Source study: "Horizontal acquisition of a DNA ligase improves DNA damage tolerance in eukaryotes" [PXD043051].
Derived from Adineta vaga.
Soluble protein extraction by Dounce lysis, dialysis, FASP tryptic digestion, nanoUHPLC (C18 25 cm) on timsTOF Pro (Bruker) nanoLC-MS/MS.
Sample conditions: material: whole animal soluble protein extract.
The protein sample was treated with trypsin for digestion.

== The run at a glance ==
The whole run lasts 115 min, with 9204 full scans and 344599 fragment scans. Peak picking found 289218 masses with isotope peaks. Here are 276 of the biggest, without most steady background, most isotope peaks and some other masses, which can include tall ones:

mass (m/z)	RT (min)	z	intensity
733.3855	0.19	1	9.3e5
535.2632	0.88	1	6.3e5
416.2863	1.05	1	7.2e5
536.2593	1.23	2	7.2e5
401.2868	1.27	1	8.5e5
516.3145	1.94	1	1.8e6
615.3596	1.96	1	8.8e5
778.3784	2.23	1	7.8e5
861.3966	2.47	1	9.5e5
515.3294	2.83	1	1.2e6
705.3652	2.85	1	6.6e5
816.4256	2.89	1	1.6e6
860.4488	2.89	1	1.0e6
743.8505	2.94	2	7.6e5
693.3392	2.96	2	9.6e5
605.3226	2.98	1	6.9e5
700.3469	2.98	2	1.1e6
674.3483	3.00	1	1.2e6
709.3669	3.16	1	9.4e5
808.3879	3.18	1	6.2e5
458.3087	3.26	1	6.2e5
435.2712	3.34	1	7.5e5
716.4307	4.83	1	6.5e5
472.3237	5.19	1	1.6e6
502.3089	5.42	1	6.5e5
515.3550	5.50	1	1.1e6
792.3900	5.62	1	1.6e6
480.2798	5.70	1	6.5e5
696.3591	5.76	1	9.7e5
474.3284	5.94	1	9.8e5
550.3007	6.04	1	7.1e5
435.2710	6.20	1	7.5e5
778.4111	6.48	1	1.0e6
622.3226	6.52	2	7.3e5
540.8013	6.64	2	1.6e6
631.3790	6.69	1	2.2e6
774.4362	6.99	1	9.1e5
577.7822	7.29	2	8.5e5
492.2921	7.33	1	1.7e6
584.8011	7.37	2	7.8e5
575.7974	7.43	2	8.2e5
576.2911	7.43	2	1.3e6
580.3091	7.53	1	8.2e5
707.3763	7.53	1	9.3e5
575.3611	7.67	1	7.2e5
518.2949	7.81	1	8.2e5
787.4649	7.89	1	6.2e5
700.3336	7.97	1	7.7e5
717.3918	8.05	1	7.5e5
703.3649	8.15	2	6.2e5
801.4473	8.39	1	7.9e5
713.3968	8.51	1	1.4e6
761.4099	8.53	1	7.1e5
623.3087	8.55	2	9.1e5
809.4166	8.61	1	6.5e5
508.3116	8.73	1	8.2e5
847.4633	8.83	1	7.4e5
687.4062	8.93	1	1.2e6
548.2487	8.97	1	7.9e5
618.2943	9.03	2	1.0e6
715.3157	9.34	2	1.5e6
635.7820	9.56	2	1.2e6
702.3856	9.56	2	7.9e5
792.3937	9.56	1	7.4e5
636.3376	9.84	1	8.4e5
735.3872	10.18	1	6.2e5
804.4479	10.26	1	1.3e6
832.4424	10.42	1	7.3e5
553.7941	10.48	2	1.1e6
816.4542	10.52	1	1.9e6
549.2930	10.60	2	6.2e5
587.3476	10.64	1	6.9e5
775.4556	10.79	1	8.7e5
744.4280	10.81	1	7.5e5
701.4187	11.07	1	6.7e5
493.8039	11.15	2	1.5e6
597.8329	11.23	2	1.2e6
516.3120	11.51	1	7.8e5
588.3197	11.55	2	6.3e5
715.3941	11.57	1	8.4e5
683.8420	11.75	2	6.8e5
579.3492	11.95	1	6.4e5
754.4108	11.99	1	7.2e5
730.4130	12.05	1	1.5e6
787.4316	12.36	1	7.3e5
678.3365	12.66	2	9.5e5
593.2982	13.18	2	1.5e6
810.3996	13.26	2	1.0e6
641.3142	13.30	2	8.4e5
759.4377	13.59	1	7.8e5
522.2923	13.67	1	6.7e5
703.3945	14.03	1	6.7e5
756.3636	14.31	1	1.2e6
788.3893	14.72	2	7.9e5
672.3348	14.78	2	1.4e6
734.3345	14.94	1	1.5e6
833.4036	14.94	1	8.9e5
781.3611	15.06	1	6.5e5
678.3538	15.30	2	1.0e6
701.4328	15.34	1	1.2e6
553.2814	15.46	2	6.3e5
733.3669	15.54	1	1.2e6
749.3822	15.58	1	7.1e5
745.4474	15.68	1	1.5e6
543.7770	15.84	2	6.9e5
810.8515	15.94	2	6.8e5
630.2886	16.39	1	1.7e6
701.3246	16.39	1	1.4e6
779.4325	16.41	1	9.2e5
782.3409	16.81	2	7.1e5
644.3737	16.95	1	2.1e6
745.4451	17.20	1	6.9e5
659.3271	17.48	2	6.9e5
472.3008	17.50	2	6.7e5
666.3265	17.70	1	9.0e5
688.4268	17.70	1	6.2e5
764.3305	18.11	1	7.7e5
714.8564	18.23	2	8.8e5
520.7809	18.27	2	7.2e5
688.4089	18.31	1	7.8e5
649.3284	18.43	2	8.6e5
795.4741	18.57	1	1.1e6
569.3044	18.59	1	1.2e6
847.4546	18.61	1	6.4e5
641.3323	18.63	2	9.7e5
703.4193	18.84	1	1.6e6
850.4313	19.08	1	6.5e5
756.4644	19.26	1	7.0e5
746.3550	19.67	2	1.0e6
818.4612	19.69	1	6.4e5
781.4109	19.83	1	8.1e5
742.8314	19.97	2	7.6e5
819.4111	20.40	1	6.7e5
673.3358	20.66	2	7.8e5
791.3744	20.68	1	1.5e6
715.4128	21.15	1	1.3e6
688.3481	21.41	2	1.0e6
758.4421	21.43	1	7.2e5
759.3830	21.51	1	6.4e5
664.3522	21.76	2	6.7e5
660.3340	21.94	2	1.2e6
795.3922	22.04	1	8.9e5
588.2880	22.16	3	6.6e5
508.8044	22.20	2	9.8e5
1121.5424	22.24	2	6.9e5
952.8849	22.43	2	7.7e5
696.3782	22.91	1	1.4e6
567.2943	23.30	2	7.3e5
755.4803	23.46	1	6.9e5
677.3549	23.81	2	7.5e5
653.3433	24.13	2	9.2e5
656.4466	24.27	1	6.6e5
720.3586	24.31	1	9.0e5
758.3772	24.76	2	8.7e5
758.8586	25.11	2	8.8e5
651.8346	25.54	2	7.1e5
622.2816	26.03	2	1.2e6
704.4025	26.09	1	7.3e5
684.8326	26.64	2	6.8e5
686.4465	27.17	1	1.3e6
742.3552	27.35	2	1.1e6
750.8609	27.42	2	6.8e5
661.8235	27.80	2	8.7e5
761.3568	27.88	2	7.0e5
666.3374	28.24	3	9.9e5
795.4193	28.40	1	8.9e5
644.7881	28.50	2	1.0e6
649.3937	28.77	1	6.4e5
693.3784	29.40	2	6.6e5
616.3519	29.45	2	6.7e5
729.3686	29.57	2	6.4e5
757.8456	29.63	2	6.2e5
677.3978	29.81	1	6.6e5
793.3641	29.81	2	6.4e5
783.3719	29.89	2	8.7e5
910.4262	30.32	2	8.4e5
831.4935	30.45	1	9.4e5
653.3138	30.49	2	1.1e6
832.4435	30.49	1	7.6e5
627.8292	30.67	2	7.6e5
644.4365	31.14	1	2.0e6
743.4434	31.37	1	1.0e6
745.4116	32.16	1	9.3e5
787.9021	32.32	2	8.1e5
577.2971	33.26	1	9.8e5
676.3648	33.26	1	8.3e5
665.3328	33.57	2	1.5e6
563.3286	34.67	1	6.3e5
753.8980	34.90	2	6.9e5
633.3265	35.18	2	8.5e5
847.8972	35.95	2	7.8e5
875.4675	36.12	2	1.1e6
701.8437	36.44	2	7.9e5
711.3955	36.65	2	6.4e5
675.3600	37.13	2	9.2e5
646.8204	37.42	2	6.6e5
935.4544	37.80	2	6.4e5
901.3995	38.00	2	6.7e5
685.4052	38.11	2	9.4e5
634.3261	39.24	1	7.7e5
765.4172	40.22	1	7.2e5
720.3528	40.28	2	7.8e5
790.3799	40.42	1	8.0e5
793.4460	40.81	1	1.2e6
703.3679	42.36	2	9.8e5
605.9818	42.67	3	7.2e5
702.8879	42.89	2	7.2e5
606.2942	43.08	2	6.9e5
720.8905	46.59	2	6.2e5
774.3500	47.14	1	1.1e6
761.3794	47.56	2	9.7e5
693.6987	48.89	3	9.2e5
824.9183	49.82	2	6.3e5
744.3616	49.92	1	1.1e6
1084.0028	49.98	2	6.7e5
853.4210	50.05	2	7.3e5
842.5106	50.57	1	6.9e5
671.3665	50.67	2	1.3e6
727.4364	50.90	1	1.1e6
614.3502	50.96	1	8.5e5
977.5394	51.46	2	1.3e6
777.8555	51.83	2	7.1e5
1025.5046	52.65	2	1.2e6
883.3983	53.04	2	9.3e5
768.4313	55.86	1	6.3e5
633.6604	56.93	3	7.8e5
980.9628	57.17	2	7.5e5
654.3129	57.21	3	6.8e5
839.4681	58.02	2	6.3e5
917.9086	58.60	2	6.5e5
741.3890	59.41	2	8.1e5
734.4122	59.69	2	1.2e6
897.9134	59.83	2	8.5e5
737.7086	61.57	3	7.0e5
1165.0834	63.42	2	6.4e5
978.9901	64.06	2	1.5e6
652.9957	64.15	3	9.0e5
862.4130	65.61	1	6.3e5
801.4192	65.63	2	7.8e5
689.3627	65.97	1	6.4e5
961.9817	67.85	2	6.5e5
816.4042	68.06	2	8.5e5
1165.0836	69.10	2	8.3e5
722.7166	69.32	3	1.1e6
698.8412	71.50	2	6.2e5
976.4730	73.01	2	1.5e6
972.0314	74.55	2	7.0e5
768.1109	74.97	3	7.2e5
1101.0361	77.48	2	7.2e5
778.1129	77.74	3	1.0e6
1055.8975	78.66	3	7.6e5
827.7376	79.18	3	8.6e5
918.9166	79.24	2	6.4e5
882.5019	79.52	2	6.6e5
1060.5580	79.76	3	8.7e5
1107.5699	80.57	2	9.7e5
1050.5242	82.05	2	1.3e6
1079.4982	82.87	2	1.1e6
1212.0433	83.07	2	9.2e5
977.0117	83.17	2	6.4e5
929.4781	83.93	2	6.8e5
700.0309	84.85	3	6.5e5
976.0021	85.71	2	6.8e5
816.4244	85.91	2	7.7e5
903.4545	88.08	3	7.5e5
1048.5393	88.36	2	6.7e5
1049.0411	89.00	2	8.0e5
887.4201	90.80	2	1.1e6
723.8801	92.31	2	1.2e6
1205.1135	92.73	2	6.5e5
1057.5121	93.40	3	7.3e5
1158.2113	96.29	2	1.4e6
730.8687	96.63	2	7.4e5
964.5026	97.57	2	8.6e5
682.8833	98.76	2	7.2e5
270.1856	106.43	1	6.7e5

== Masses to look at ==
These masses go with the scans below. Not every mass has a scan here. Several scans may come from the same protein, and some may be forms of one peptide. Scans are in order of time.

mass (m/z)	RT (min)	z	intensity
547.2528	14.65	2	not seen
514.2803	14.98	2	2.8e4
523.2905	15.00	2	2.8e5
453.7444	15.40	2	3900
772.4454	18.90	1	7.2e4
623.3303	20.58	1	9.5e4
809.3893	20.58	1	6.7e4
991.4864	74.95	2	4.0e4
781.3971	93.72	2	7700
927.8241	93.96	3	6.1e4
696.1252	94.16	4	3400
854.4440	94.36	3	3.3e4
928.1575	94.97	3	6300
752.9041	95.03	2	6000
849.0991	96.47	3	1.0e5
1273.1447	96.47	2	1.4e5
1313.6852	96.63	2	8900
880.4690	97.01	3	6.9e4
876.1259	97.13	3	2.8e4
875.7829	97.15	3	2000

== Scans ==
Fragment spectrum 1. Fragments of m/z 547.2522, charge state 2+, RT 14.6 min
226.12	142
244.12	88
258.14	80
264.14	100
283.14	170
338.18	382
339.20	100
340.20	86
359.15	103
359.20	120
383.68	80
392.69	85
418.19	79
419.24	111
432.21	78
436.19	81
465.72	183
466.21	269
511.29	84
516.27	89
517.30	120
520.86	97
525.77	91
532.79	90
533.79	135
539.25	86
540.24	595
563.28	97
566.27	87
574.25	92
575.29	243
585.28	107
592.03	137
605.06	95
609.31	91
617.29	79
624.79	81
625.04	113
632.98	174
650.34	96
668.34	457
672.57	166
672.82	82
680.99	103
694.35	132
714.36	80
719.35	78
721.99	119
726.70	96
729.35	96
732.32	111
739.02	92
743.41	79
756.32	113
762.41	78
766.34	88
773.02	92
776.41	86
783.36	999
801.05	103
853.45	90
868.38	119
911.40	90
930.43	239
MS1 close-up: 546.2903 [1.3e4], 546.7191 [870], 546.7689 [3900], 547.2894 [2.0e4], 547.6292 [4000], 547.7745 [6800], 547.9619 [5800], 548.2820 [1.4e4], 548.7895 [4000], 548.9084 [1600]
Candidate sequences: {"YFDKSDYR": 0.90}
Peak annotations: a2 at 283.14, y2 at 338.18, y3-NH3 at 436.19, y7++ at 465.72, y4 at 540.24, y5-H2O at 650.34, y5 at 668.34, b6 at 756.32, y6-NH3 at 766.34, y6 at 783.36, y7 at 930.43

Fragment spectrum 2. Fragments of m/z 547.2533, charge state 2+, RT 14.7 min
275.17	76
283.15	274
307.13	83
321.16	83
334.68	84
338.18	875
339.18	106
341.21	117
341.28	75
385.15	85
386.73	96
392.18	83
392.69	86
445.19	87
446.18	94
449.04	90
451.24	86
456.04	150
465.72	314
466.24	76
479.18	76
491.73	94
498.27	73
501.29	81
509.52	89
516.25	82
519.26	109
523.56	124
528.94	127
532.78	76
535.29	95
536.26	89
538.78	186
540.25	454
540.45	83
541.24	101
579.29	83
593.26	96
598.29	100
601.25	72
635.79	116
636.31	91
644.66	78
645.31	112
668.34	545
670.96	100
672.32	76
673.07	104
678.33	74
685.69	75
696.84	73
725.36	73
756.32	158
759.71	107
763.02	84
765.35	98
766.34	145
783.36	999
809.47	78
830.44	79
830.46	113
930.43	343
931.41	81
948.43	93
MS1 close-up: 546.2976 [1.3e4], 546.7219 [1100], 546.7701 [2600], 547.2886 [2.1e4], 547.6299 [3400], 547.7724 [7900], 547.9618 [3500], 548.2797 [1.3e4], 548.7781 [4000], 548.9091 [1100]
Same precursor as scan 1 and at about the same time. The peaks in common include that scan's b6, y2, y4, y5, y6, y7 and y7++.
Candidate sequences: {"YFDKSDYR": 0.90}
Peak annotations: a2 at 283.15, y2-NH3 at 321.16, y2 at 338.18, y7++ at 465.72, y4 at 540.25, y5 at 668.34, b6 at 756.32, y6-H2O at 765.35, y6-NH3 at 766.34, y6 at 783.36, y7 at 930.43

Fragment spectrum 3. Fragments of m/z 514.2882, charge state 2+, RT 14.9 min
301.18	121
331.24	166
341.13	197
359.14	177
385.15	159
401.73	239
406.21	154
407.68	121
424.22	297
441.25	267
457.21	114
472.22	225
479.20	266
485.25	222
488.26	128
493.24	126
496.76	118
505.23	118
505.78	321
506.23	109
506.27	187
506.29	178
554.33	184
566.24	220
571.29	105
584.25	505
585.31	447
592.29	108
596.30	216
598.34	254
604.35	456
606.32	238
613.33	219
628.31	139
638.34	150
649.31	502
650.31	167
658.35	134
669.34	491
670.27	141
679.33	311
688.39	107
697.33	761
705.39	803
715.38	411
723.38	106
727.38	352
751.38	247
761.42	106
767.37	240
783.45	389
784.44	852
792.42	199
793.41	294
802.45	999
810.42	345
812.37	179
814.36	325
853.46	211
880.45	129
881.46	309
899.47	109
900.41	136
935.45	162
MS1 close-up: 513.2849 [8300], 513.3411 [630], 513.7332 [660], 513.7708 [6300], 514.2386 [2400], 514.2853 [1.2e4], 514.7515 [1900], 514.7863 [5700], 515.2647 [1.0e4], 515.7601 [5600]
Candidate sequences: {"D[Dehydrated]KPTC[Carbamidomethyl]ILAK": 0.90}
Peak annotations: y3 at 331.24, PTC[Carbamidomethyl]-H2O internal at 341.13, PTC[Carbamidomethyl] internal at 359.14, y7++ at 401.73, b4-H2O at 406.21, b4 at 424.22, PTC[Carbamidomethyl]I internal at 472.22, TC[Carbamidomethyl]IL internal at 488.26, p-NH3++ at 505.78, b5-H2O at 566.24, b5 at 584.25, PTC[Carbamidomethyl]IL internal at 585.31, y5 at 604.35, a6 at 669.34, b6-H2O at 679.33, b6 at 697.33, y6 at 705.39, y7-H2O at 784.44, b7-H2O at 792.42, y7 at 802.45, b7 at 810.42, a8 at 853.46, b8 at 881.46

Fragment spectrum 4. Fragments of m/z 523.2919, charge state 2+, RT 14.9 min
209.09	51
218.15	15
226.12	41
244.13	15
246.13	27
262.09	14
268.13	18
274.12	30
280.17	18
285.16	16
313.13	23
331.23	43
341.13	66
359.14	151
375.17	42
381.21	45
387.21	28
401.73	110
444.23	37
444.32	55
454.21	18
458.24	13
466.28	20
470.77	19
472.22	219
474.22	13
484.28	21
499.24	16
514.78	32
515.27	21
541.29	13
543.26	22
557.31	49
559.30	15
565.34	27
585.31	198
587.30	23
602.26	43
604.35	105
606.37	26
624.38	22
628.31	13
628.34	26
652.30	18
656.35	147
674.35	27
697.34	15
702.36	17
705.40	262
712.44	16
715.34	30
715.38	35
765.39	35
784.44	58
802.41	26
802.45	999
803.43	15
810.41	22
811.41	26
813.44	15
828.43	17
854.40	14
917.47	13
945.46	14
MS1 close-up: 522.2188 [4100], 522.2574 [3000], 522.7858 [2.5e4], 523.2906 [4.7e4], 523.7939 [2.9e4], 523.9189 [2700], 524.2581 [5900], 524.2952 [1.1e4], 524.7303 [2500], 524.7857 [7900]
Against scan 3, this peptide measures about 18.01 Da heavier. Recurring here: that scan's y3, y5, y6, y7 and y7++. Moved by the same mass: scan 3's b5 to 602.26, b6 to 715.34, b7 to 828.43.
Candidate sequences: {"DKPTC[Carbamidomethyl]ILAK": 0.99}
Peak annotations: y2 at 218.15, b2-H2O at 226.12, b2 at 244.13, C[Carbamidomethyl]I-CO internal at 246.13, TC[Carbamidomethyl] internal at 262.09, C[Carbamidomethyl]I internal at 274.12, y3 at 331.23, PTC[Carbamidomethyl]-H2O internal at 341.13, PTC[Carbamidomethyl] internal at 359.14, TC[Carbamidomethyl]I internal at 375.17, C[Carbamidomethyl]IL internal at 387.21, y7++ at 401.73, y4 at 444.32, C[Carbamidomethyl]ILA internal at 458.24, PTC[Carbamidomethyl]I internal at 472.22, p-NH3++ at 514.78, PTC[Carbamidomethyl]IL internal at 585.31, b5 at 602.26, y5 at 604.35, PTC[Carbamidomethyl]ILA internal at 656.35, b6-H2O at 697.34, y6 at 705.40, b6 at 715.34, y7-H2O at 784.44, y7 at 802.45, b7-H2O at 810.41, b7-NH3 at 811.41, b7 at 828.43

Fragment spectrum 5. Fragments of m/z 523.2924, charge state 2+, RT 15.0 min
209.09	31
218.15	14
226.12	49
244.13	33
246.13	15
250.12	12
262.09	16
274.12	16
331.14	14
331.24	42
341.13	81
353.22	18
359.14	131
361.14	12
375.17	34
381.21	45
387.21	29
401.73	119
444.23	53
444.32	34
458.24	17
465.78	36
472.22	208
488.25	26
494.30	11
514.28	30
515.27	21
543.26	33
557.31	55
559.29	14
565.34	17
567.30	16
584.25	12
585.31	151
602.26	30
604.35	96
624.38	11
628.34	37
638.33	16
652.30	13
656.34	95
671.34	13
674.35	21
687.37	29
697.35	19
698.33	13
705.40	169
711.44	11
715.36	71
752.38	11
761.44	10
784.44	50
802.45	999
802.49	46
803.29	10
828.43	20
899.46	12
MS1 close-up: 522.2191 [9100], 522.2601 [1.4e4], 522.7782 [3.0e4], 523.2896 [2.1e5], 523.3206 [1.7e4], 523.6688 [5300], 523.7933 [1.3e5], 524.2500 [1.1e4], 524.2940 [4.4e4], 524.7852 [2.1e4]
Same precursor as scan 4 and at about the same time. The peaks in common include scan 4's b7, y2, y3, y4, y5, y6, y7 and y7++.
Candidate sequences: {"DKPTC[Carbamidomethyl]ILAK": 0.99}
Peak annotations: y2 at 218.15, b2-H2O at 226.12, b2 at 244.13, C[Carbamidomethyl]I-CO internal at 246.13, TC[Carbamidomethyl] internal at 262.09, C[Carbamidomethyl]I internal at 274.12, y3 at 331.24, PTC[Carbamidomethyl]-H2O internal at 341.13, PTC[Carbamidomethyl] internal at 359.14, TC[Carbamidomethyl]I internal at 375.17, C[Carbamidomethyl]IL internal at 387.21, y7++ at 401.73, y4 at 444.32, C[Carbamidomethyl]ILA internal at 458.24, y8++ at 465.78, PTC[Carbamidomethyl]I internal at 472.22, TC[Carbamidomethyl]IL internal at 488.25, p-H2O++ at 514.28, b5-H2O at 584.25, PTC[Carbamidomethyl]IL internal at 585.31, b5 at 602.26, y5 at 604.35, PTC[Carbamidomethyl]ILA internal at 656.34, b6-NH3 at 698.33, y6 at 705.40, y7-H2O at 784.44, y7 at 802.45, b7 at 828.43

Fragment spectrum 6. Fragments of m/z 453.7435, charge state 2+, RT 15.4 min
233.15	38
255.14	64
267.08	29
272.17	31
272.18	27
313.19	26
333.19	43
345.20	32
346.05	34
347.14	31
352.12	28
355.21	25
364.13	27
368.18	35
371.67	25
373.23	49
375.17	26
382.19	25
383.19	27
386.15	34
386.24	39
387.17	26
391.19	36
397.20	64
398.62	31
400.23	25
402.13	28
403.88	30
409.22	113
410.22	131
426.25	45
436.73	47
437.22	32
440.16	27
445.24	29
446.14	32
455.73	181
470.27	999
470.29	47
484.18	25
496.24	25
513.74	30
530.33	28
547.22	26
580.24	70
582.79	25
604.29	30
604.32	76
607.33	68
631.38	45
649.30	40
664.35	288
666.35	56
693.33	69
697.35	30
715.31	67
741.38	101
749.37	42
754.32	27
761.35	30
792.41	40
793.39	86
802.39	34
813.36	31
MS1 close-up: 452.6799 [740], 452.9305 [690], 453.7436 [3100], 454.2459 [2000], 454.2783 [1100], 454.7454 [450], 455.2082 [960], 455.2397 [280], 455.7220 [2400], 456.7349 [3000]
Candidate sequences: {"LEGHPTPR": 0.99}
Peak annotations: y2-NH3 at 255.14, y2 at 272.17, y3-H2O at 355.21, y3 at 373.23, y7++ at 397.20, a4 at 409.22, b4 at 437.22, y4 at 470.27, y5 at 607.33, y6 at 664.35, y7 at 793.39

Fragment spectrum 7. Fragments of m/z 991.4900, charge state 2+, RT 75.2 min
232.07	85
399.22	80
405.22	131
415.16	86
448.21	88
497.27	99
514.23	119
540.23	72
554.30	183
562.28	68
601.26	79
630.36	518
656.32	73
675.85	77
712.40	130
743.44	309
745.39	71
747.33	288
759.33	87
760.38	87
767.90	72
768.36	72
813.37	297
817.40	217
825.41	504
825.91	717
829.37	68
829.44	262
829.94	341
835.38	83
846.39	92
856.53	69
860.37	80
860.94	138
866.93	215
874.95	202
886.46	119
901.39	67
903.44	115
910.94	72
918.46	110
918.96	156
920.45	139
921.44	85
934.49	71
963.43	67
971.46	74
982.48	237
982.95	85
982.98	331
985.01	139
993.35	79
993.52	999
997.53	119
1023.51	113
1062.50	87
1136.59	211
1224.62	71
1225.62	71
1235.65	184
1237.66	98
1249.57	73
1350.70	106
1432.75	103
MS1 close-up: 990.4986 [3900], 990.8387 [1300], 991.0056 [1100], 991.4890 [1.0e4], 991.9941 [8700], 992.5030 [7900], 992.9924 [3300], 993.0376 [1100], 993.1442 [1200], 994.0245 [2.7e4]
Candidate sequences: {"VDAFGWHPIIVNGQDVSQ": 0.90}
Peak annotations: y4 at 448.21, y7 at 747.33, b14++ at 767.90, b7 at 813.37, b15++ at 825.41, b15++ 13C at 825.91, y8-NH3 at 829.37, y8 at 846.39, b16++ at 874.95, b17++ at 918.46, b17++ 13C at 918.96, p-H2O++ at 982.48, p-NH3++ at 982.98, b9 at 1023.51, b10 at 1136.59, b11 at 1235.65

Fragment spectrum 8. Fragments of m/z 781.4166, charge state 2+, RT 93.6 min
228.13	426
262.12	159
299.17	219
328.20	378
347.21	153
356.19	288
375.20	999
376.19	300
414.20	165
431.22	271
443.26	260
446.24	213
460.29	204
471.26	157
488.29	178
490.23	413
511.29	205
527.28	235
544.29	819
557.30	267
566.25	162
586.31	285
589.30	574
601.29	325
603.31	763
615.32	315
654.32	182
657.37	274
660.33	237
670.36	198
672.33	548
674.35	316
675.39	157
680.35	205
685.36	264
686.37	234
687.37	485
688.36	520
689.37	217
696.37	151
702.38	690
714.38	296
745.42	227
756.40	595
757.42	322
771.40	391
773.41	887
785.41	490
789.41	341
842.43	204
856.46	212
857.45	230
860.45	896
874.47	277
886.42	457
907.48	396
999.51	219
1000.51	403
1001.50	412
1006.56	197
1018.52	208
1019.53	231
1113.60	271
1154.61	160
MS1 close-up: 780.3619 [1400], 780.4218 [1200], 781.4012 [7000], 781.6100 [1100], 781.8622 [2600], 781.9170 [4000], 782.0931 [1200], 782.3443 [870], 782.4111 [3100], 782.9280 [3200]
Candidate sequences: {"LNFIDVATGSLGQGIG": 0.50, "LNFIDVATGSLGQGLG": 0.50}
I/L variants: identical fragment masses.
Peak annotations, assuming the first: b2 at 228.13, NF internal at 262.12, LGQ internal at 299.17, a3 at 347.21, y4-H2O at 356.19, b3 at 375.20, FID internal at 376.19, y5-NH3 at 414.20, y5 at 431.22, a4 at 460.29, b4-NH3 at 471.26, b4 at 488.29, y6-NH3 at 527.28, b5 at 603.31, y8-H2O at 670.36, b6-NH3 at 685.36, y8 at 688.36, b6 at 702.38, a7 at 745.42, b7-NH3 at 756.40, y9-H2O at 771.40, b7 at 773.41, y9 at 789.41, y10-H2O at 842.43, b8-H2O at 856.46, b8-NH3 at 857.45, y10 at 860.45, b8 at 874.47, b10-H2O at 1000.51, b10-NH3 at 1001.50, b10 at 1018.52, b10 13C at 1019.53, b11-H2O at 1113.60

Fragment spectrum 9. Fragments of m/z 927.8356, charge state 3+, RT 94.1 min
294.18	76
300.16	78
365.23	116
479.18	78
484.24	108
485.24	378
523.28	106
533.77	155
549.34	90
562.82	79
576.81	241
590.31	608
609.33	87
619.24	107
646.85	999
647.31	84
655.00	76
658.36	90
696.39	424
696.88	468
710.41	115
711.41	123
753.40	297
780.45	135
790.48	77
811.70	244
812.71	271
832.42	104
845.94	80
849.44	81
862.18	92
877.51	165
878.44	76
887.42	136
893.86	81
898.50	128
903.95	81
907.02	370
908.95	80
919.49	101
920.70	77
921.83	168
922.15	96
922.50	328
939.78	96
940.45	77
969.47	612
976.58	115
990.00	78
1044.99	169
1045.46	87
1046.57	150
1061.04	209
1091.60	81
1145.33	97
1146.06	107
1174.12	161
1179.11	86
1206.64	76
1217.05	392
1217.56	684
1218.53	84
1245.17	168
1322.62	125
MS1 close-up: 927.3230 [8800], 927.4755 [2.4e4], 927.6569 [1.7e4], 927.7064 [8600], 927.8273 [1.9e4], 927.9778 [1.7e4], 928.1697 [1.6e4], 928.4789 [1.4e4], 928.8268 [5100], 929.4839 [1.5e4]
Candidate sequences: {"RVDAFGWHPIIVNGQDVSQLLAAFK": 0.99}
Peak annotations: y2 at 294.18, b8++ at 485.24, b9++ at 533.77, y5 at 549.34, b10++ at 590.31, b11++ at 646.85, b12++ at 696.39, b12++ 13C at 696.88, b13++ at 753.40, y7 at 790.48, b7 at 832.42, b15++ at 845.94, y8 at 877.51, y17-NH3++ at 898.50, y17++ at 907.02, p-H2O+++ at 921.83, p-NH3+++ at 922.15, b8 at 969.47, y9 at 976.58, y10 at 1091.60

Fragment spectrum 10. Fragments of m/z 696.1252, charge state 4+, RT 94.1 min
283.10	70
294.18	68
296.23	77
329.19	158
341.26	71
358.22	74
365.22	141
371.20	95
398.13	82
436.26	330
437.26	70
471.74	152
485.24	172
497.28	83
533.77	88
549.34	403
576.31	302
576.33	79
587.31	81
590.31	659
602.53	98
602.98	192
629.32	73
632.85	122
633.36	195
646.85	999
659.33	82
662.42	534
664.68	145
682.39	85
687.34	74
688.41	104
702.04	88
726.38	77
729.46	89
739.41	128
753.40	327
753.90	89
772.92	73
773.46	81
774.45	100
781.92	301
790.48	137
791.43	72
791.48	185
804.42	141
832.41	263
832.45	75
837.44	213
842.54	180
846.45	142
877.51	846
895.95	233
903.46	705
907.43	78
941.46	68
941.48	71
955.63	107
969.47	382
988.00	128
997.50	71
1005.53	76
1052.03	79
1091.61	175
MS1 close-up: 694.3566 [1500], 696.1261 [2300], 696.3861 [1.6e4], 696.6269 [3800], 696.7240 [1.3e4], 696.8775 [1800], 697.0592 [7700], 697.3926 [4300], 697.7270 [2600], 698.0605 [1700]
The same neutral mass as scan 9, in a different charge state and at about the same time. Shared peaks include that scan's b10++, b11++, b13++, y2, y5, y7, y8 and y10.
Candidate sequences: {"RVDAFGWHPIIVNGQDVSQLLAAFK": 0.99}
Peak annotations: y2 at 294.18, y3 at 365.22, b3 at 371.20, y4 at 436.26, b8++ at 485.24, b9++ at 533.77, y5 at 549.34, b10++ at 590.31, b6-NH3 at 629.32, b11++ at 646.85, y6 at 662.42, b18+++ at 664.68, b13++ at 753.40, b14-H2O++ at 772.92, y7-NH3 at 773.46, b14++ at 781.92, y7 at 790.48, y22+++ at 804.42, b7 at 832.41, b15-NH3++ at 837.44, y8 at 877.51, b16++ at 903.46, a8 at 941.48, b8 at 969.47, b18-NH3++ at 988.00, b19-NH3++ at 1052.03, y10 at 1091.61

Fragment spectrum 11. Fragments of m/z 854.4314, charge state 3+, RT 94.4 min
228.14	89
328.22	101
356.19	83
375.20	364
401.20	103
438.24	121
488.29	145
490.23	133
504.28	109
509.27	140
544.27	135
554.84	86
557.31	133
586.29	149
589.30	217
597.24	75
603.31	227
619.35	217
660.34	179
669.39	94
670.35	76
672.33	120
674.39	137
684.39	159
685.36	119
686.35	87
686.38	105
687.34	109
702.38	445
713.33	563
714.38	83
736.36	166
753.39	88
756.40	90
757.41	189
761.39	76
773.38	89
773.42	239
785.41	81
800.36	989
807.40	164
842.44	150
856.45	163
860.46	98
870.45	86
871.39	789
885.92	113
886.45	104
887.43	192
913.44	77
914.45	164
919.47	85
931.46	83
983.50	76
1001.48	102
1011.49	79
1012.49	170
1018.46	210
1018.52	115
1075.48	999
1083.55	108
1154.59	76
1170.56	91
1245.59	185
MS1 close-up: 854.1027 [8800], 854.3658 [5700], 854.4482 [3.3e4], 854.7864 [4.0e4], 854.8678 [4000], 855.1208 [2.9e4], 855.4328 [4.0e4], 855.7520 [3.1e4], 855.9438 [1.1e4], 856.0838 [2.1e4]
Candidate sequences: {"LNFIDVATGSLGQGLGFASGM[Oxidation]AYAGK": 0.99}
Peak annotations: b2 at 228.14, LGQG internal at 356.19, b3 at 375.20, y4 at 438.24, b4 at 488.29, NFID internal at 490.23, y5 at 509.27, b5-NH3 at 586.29, b5 at 603.31, b6-NH3 at 685.36, y14++ at 687.34, b6 at 702.38, y7 at 713.33, y8-CH4SO at 736.36, b7-NH3 at 756.40, b7 at 773.42, y8 at 800.36, y17-NH3++ at 807.40, b8-H2O at 856.45, y9 at 871.39, y19-H2O++ at 885.92, b9-NH3 at 914.45, b10-NH3 at 1001.48, y11-CH4SO at 1011.49, y10 at 1018.46, b10 at 1018.52, y11 at 1075.48, y12-H2O at 1170.56, y13 at 1245.59

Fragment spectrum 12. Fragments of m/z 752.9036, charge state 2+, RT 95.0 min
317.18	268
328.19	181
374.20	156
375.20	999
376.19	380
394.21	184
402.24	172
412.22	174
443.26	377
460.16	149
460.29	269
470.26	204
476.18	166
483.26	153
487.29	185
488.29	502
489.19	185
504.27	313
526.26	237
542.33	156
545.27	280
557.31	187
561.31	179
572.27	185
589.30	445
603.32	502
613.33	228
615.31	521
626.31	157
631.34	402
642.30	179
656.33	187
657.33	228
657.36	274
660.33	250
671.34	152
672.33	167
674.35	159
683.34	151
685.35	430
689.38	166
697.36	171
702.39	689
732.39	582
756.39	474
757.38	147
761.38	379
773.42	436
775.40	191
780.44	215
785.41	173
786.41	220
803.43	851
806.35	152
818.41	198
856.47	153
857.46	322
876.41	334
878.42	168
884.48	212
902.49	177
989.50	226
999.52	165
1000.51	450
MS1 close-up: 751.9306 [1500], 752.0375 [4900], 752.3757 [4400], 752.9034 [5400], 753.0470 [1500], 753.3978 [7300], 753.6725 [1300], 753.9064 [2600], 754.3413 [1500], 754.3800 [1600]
Candidate sequences: {"LNFIDVATGSLGQGI": 0.50, "LNFIDVATGSLGQGL": 0.50}
I/L variants: identical fragment masses.
Peak annotations, assuming the first: y3 at 317.18, y4 at 374.20, b3 at 375.20, FID internal at 376.19, a4 at 460.29, y5-NH3 at 470.26, y5 at 487.29, b4 at 488.29, b5 at 603.32, y7-H2O at 613.33, y7 at 631.34, b6-NH3 at 685.35, b6 at 702.39, y8 at 732.39, b7-NH3 at 756.39, b7 at 773.42, y9-H2O at 785.41, y9-NH3 at 786.41, y9 at 803.43, b8-H2O at 856.47, y10-H2O at 884.48, y10 at 902.49, y11-H2O at 999.52, b10-H2O at 1000.51

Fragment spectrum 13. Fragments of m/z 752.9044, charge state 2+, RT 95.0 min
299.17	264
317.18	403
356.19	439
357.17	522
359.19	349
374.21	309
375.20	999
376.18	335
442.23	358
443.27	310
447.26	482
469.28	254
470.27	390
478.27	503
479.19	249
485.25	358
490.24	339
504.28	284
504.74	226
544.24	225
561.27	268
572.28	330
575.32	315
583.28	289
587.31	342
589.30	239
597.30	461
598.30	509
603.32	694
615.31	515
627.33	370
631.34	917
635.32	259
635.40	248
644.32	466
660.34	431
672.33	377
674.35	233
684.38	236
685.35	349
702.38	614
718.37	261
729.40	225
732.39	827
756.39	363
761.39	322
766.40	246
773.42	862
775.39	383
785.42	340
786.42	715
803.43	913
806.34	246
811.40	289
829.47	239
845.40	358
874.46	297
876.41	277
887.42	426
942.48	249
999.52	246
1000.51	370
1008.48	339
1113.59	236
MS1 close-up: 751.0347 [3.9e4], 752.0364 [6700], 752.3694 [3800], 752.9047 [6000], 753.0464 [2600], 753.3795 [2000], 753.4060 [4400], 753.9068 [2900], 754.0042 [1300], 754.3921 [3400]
Candidate sequences: {"LNFIDVATGSLGQGI": 0.50, "LNFIDVATGSLGQGL": 0.50}
I/L variants: identical fragment masses.
Peak annotations, assuming the first: y3-H2O at 299.17, y3 at 317.18, y4-H2O at 356.19, y4-NH3 at 357.17, y4 at 374.21, b3 at 375.20, b4-H2O at 470.27, a5 at 575.32, b5 at 603.32, y7 at 631.34, b6-H2O at 684.38, b6-NH3 at 685.35, b6 at 702.38, y8 at 732.39, b7-NH3 at 756.39, b7 at 773.42, y9-H2O at 785.42, y9 at 803.43, b8 at 874.46, y11-H2O at 999.52, b10-H2O at 1000.51, b11-H2O at 1113.59

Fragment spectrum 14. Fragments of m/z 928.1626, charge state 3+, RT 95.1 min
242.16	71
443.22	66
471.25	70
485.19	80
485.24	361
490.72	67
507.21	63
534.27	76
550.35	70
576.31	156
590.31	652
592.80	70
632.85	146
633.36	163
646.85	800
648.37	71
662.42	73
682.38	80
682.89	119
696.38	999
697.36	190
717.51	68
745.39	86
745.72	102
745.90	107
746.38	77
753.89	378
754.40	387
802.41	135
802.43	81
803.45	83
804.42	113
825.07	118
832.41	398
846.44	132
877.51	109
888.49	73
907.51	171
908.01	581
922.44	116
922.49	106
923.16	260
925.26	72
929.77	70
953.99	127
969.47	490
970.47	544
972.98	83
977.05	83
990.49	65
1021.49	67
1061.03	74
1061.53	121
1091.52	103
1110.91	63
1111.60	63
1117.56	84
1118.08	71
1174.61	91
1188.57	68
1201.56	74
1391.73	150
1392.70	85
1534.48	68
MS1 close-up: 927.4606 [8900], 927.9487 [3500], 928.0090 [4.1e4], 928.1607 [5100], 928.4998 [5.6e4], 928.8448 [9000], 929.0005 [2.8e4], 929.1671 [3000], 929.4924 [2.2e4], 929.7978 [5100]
Relative to scan 9, this peptide measures about 0.98 Da heavier. Shared peaks include that scan's b7, b8, b8++, b10++, b11++, b12++ and y8. Shifted by that mass, divided by the ion's charge: scan 9's b13++ to 753.89, b15++ to 846.44, y17++ to 907.51.
Candidate sequences: {"RVDAFGWHPIIVN[Deamidated]GQDVSQLLAAFK": 0.90}
Peak annotations: b8++ at 485.24, b10++ at 590.31, b11++ at 646.85, y6 at 662.42, b12++ at 696.38, b13-NH3++ at 745.39, y14++ at 745.90, b13++ at 753.89, b13++ 13C at 754.40, y15++ at 802.43, a7 at 804.42, b7 at 832.41, b15++ at 846.44, y8 at 877.51, y17++ at 907.51, p-NH3+++ at 922.49, b8 at 969.47, b8 13C at 970.47, b19++ at 1061.03, b19++ 13C at 1061.53, b20++ at 1117.56, y13 at 1391.73

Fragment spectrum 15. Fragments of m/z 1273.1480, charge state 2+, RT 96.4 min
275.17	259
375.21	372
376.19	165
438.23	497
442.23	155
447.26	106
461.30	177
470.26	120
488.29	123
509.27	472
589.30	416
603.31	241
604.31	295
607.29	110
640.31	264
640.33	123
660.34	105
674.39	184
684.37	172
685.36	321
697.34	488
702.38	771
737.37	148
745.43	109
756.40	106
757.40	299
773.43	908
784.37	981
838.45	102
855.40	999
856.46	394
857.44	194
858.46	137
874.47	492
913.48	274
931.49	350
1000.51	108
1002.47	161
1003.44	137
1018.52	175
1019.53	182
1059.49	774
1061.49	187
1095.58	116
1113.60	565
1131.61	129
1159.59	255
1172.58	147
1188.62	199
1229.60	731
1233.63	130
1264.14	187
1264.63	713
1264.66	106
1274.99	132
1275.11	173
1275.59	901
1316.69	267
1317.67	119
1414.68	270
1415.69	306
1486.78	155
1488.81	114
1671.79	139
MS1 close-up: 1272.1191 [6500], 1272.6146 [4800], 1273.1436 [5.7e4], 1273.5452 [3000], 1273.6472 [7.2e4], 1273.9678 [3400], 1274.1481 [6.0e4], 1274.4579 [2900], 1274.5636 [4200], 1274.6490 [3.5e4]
Against scan 11, this peptide measures about 15.99 Da lighter. Recurring here: that scan's b3, b4, b5, b6, b7, b10, y4 and y5. Shifted by that mass: scan 11's y7 to 697.34, y8 to 784.37, y9 to 855.40, y10 to 1002.47, y11 to 1059.49.
Candidate sequences: {"LNFIDVATGSLGQGLGFASGMAYAGK": 0.99}
Peak annotations: y3 at 275.17, b3 at 375.21, FID internal at 376.19, y4 at 438.23, b4 at 488.29, y5 at 509.27, b5 at 603.31, y6 at 640.31, b6-H2O at 684.37, b6-NH3 at 685.36, y7 at 697.34, b6 at 702.38, a7 at 745.43, b7-NH3 at 756.40, b7 at 773.43, y8 at 784.37, y9 at 855.40, b8-H2O at 856.46, b8-NH3 at 857.44, b8 at 874.47, b9-H2O at 913.48, b9 at 931.49, b10-H2O at 1000.51, y10 at 1002.47, b10 at 1018.52, b10 13C at 1019.53, y11 at 1059.49, b11-H2O at 1113.60, b11 at 1131.61, y24++ at 1159.59, y12 at 1172.58, b12 at 1188.62, y13 at 1229.60, p-H2O++ at 1264.14, p-NH3++ at 1264.63, b13 at 1316.69, y15 at 1414.68, y15 13C at 1415.69, b15 at 1486.78

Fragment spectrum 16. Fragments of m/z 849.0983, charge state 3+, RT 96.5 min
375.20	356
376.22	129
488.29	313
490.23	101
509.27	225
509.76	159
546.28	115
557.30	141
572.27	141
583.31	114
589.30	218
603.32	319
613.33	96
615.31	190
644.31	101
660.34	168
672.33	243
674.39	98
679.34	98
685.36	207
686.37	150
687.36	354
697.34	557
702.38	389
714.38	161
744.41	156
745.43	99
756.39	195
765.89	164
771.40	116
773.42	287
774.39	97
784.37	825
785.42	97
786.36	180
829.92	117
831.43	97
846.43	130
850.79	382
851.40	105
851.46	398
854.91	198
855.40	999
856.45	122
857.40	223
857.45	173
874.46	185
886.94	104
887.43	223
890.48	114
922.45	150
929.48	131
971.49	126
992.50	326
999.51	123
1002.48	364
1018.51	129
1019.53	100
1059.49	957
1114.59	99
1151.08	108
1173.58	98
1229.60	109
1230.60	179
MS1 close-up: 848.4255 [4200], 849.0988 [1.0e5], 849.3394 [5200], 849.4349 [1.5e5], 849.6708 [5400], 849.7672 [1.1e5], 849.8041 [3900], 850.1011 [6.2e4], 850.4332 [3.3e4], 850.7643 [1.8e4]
Same neutral mass as scan 15, at another charge and at about the same time. Shared peaks include scan 15's b10, y5, y7, y8, y9, y10, y11 and y13.
Candidate sequences: {"LNFIDVATGSLGQGLGFASGMAYAGK": 0.99}
Peak annotations: b3 at 375.20, b4 at 488.29, NFID internal at 490.23, y5 at 509.27, b5 at 603.32, y13++ at 615.31, a6 at 674.39, y14++ at 679.34, b6-NH3 at 685.36, y7 at 697.34, b6 at 702.38, a7 at 745.43, b7-NH3 at 756.39, b7 at 773.42, y8 at 784.37, y9 at 855.40, b8-H2O at 856.45, b8-NH3 at 857.45, b8 at 874.46, y19++ at 886.94, y20++ at 922.45, y10 at 1002.48, b10 at 1018.51, y11 at 1059.49, b11-NH3 at 1114.59, y24-NH3++ at 1151.08, y13 at 1229.60

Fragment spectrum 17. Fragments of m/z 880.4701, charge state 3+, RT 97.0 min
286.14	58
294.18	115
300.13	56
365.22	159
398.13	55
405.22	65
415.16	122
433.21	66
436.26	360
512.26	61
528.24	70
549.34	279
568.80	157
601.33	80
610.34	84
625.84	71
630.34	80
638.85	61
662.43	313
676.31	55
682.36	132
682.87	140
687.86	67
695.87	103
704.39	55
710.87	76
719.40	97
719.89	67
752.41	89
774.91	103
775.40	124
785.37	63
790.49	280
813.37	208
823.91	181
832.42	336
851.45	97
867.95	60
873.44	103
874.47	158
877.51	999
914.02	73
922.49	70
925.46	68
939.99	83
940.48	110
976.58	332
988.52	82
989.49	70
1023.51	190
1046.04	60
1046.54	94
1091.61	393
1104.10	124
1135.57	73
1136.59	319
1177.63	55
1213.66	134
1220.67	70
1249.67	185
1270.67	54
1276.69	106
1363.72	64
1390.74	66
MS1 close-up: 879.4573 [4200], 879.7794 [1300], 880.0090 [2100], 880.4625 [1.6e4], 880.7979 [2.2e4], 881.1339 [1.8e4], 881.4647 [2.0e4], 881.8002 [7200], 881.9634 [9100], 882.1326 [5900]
Candidate sequences: no peptide assigned

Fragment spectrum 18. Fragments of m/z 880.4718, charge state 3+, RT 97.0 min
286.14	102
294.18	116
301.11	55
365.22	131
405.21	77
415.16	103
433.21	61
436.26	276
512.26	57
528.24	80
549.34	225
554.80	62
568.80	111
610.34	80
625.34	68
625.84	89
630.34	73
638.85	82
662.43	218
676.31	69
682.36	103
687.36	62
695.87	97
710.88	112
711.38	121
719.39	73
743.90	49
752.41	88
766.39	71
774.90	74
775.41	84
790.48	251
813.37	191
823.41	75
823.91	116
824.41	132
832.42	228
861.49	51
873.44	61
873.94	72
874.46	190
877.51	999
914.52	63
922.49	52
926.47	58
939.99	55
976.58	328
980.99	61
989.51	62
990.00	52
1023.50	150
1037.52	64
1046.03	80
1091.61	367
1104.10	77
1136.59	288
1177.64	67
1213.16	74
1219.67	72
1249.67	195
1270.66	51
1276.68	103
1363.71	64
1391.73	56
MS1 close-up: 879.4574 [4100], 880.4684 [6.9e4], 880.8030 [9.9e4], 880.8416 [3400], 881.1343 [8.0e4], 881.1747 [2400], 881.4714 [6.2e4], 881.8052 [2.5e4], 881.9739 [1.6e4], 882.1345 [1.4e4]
Candidate sequences: no peptide assigned

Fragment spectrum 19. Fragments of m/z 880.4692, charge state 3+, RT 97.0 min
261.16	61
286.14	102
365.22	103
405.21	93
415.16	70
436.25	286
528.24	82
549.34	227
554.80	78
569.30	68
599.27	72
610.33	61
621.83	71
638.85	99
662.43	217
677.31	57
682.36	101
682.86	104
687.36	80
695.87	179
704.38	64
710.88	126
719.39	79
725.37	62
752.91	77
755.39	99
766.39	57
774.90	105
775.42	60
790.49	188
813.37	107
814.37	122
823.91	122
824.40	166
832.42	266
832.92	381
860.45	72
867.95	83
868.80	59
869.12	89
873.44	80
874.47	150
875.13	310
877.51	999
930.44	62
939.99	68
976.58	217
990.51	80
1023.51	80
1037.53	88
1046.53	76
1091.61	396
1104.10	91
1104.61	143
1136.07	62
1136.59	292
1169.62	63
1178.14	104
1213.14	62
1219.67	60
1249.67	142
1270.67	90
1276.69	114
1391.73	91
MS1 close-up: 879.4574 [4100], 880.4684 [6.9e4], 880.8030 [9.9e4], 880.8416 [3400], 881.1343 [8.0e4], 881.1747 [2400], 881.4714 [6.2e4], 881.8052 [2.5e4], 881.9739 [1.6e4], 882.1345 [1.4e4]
Candidate sequences: unassigned

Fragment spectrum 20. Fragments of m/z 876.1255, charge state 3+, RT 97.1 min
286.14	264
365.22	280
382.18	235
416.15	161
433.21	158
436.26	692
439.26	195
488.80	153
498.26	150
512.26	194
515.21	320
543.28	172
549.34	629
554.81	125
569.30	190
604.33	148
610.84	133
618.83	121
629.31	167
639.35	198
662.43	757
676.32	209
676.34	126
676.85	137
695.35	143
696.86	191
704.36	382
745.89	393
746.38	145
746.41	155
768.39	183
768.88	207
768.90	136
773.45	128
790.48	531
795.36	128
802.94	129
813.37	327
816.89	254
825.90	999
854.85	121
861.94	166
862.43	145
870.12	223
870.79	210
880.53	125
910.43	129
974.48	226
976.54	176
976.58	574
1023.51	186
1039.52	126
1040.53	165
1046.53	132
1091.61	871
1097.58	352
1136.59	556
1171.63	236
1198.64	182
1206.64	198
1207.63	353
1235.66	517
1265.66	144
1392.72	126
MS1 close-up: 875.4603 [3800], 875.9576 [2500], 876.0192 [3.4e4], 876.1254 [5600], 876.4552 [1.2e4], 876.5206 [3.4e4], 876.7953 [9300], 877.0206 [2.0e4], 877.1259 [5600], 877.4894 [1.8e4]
Relative to scan 14, the neutral mass is about 156.11 Da lighter. Shared peaks include that scan's y6 and y14++. Moved by the same mass, divided by the ion's charge: that scan's b8 to 813.37 (b7 here), b10++ to 512.26 (b9++ here), b15++ to 768.39 (b14++ here), b20++ to 1039.52 (b19++ here).
Candidate sequences: {"VDAFGWHPIIVN[Deamidated]GQDVSQLLAAFK": 0.85, "other": 0.15}
Peak annotations: b3 at 286.14, y3 at 365.22, b4 at 433.21, y4 at 436.26, y8++ at 439.26, y9++ at 488.80, b9++ at 512.26, y5 at 549.34, y6 at 662.43, b6 at 676.32, b13-H2O++ at 695.35, b13++ at 704.36, y14++ at 745.89, b14++ at 768.39, y7-NH3 at 773.45, y7 at 790.48, b7-H2O at 795.36, b7 at 813.37, b15-H2O++ at 816.89, b15++ at 825.90, p-H2O+++ at 870.12, b8 at 910.43, b18-NH3++ at 974.48, y9 at 976.58, b9 at 1023.51, b19++ at 1039.52, y10 at 1091.61, y20++ at 1097.58, b10 at 1136.59, y22++ at 1206.64, b11 at 1235.66

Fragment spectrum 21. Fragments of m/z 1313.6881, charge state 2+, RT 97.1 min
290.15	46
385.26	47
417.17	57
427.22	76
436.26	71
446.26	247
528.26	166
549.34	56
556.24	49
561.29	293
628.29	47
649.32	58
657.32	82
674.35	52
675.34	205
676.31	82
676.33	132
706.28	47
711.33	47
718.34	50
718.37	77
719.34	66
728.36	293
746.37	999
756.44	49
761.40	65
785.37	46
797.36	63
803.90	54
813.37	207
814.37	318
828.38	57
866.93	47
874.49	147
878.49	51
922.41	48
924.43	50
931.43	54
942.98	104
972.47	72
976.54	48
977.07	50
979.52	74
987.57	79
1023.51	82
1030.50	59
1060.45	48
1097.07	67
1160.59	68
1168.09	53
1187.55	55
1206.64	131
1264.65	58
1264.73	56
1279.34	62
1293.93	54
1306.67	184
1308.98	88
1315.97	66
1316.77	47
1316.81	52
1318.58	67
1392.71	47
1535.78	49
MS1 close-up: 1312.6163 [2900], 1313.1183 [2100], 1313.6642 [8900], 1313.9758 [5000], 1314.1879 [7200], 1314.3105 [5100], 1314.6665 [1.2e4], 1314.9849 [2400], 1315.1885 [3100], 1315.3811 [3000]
Same neutral mass as scan 20, in a different charge state and at about the same time. Recurring here: scan 20's b6, b7, b9, y4, y5 and y22++.
Candidate sequences: {"VDAFGWHPIIVN[Deamidated]GQDVSQLLAAFK": 0.55, "VDAFGWHPIIVNGQDVSQ[Deamidated]LLAAFK": 0.15, "VDAFGWHPIIVNGQ[Deamidated]DVSQLLAAFK": 0.10, "other": 0.20}
The fragments leave the site open.
Peak annotations, assuming the first: y4 at 436.26, y5 at 549.34, b6 at 676.31, a7 at 785.37, b7 at 813.37, b9 at 1023.51, y22++ at 1206.64, b14 at 1535.78

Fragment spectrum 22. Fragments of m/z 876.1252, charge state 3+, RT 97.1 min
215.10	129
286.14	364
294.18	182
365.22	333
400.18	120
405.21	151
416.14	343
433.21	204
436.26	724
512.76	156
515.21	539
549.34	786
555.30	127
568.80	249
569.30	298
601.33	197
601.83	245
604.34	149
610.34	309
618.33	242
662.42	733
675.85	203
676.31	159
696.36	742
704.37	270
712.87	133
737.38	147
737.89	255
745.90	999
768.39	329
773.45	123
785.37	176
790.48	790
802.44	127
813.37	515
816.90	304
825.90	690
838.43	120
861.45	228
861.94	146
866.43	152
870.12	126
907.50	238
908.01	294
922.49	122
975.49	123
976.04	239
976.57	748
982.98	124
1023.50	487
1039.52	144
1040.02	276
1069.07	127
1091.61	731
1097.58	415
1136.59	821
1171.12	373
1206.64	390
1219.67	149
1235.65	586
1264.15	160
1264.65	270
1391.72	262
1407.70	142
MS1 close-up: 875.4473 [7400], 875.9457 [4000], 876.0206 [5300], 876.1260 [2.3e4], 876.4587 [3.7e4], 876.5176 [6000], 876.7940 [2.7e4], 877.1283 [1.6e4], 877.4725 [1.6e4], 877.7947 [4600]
The same precursor as scan 20 and at about the same time. Recurring here: scan 20's y4, y5, y6, y7, y10, y14++, y20++ and y22++.
Candidate sequences: {"VDAFGWHPIIVN[Deamidated]GQDVSQLLAAFK": 0.95}
Peak annotations: b2 at 215.10, b3 at 286.14, y2 at 294.18, y3 at 365.22, VN[Deamidated]GQ internal at 400.18, a4 at 405.21, N[Deamidated]GQD internal at 416.14, b4 at 433.21, y4 at 436.26, y5 at 549.34, b10++ at 568.80, b10++ 13C at 569.30, y11-H2O++ at 601.33, y11-H2O++ 13C at 601.83, y11++ at 610.34, b11++ at 618.33, y6 at 662.42, b12++ at 675.85, b6 at 676.31, y13++ at 696.36, y14-NH3++ at 737.38, y14-NH3++ 13C at 737.89, y14++ at 745.90, b14++ at 768.39, y7-NH3 at 773.45, a7 at 785.37, y7 at 790.48, y15++ at 802.44, b7 at 813.37, b15-H2O++ at 816.90, b15++ at 825.90, b16-H2O++ at 866.43, p-H2O+++ at 870.12, y17++ at 907.50, y17++ 13C at 908.01, y18++ at 976.04, b18++ at 982.98, b9 at 1023.50, b19++ at 1039.52, b19++ 13C at 1040.02, y19++ at 1069.07, y10 at 1091.61, y20++ at 1097.58, b10 at 1136.59, y21++ at 1171.12, y22++ at 1206.64, y11 at 1219.67, b11 at 1235.65, y23++ at 1264.15, y23++ 13C at 1264.65, y13 at 1391.72, b13 at 1407.70

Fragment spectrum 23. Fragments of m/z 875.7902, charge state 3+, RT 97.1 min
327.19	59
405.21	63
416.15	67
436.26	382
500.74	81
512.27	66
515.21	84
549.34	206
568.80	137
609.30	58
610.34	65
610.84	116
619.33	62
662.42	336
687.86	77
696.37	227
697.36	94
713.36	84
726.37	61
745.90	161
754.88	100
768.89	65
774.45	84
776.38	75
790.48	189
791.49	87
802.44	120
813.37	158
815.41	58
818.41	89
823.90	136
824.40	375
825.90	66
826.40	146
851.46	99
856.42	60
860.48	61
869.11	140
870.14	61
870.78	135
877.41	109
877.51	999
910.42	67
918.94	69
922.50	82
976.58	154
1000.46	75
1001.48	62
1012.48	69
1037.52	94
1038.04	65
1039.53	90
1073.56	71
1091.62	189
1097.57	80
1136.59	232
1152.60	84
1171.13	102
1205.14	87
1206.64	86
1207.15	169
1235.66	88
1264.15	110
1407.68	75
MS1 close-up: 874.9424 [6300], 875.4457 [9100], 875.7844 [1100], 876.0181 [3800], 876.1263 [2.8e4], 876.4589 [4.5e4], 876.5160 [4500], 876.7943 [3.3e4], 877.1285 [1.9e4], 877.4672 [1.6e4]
Against scan 22, this peptide measures about 1.00 Da lighter. The peaks in common include scan 22's b10++, b11, y4, y5, y6, y7, y10 and y11++.
Candidate sequences: {"VDAFGWHPIIVNGQDVSQLLAAFK": 0.90}
Peak annotations: y4 at 436.26, y5 at 549.34, b10++ at 568.80, y11++ at 610.34, y6 at 662.42, y7 at 790.48, b7 at 813.37, y8-NH3 at 860.48, p-NH3+++ at 870.14, y8 at 877.51, b8 at 910.42, y9 at 976.58, y10 at 1091.62, b10 at 1136.59, b11 at 1235.66

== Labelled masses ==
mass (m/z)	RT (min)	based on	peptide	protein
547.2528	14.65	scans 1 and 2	YFDKSDYR	transketolase (A0A814S290)
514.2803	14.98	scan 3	D[Dehydrated]KPTC[Carbamidomethyl]ILAK	transketolase (A0A814S290)
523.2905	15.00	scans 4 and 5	DKPTC[Carbamidomethyl]ILAK	transketolase (A0A814S290)
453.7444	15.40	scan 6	LEGHPTPR	transketolase (A0A814S290)
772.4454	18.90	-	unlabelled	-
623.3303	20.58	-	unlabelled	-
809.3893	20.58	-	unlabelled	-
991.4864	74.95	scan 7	VDAFGWHPIIVNGQDVSQ	transketolase (A0A814S290)
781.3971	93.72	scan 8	LNFIDVATGSLGQGIG (I or L uncertain)	transketolase (A0A814S290)
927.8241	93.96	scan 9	RVDAFGWHPIIVNGQDVSQLLAAFK	transketolase (A0A814S290)
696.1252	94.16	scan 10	RVDAFGWHPIIVNGQDVSQLLAAFK	transketolase (A0A814S290)
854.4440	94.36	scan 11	LNFIDVATGSLGQGLGFASGM[Oxidation]AYAGK	transketolase (A0A814S290)
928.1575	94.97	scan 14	RVDAFGWHPIIVN[Deamidated]GQDVSQLLAAFK	transketolase (A0A814S290)
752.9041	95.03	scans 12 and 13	LNFIDVATGSLGQGI (I or L uncertain)	transketolase (A0A814S290)
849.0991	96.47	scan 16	LNFIDVATGSLGQGLGFASGMAYAGK	transketolase (A0A814S290)
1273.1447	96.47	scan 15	LNFIDVATGSLGQGLGFASGMAYAGK	transketolase (A0A814S290)
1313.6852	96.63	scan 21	VDAFGWHPIIVN[Deamidated]GQDVSQLLAAFK (site uncertain)	transketolase (A0A814S290)
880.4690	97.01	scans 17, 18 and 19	unlabelled	-
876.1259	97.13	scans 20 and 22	VDAFGWHPIIVN[Deamidated]GQDVSQLLAAFK	transketolase (A0A814S290)
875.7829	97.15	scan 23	VDAFGWHPIIVNGQDVSQLLAAFK	transketolase (A0A814S290)

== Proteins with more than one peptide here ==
- Scans 1, 2, 3, 4, 5, 6, 7, 8, 9, 10, 11, 12, 13, 14, 15, 16, 20, 21, 22 and 23: 9 peptides of transketolase (XAT740_LOCUS20457, A0A814S290, Adineta ricciae). These scans cover residues 102-143, 200-224 and 231-239 of its 620 residues.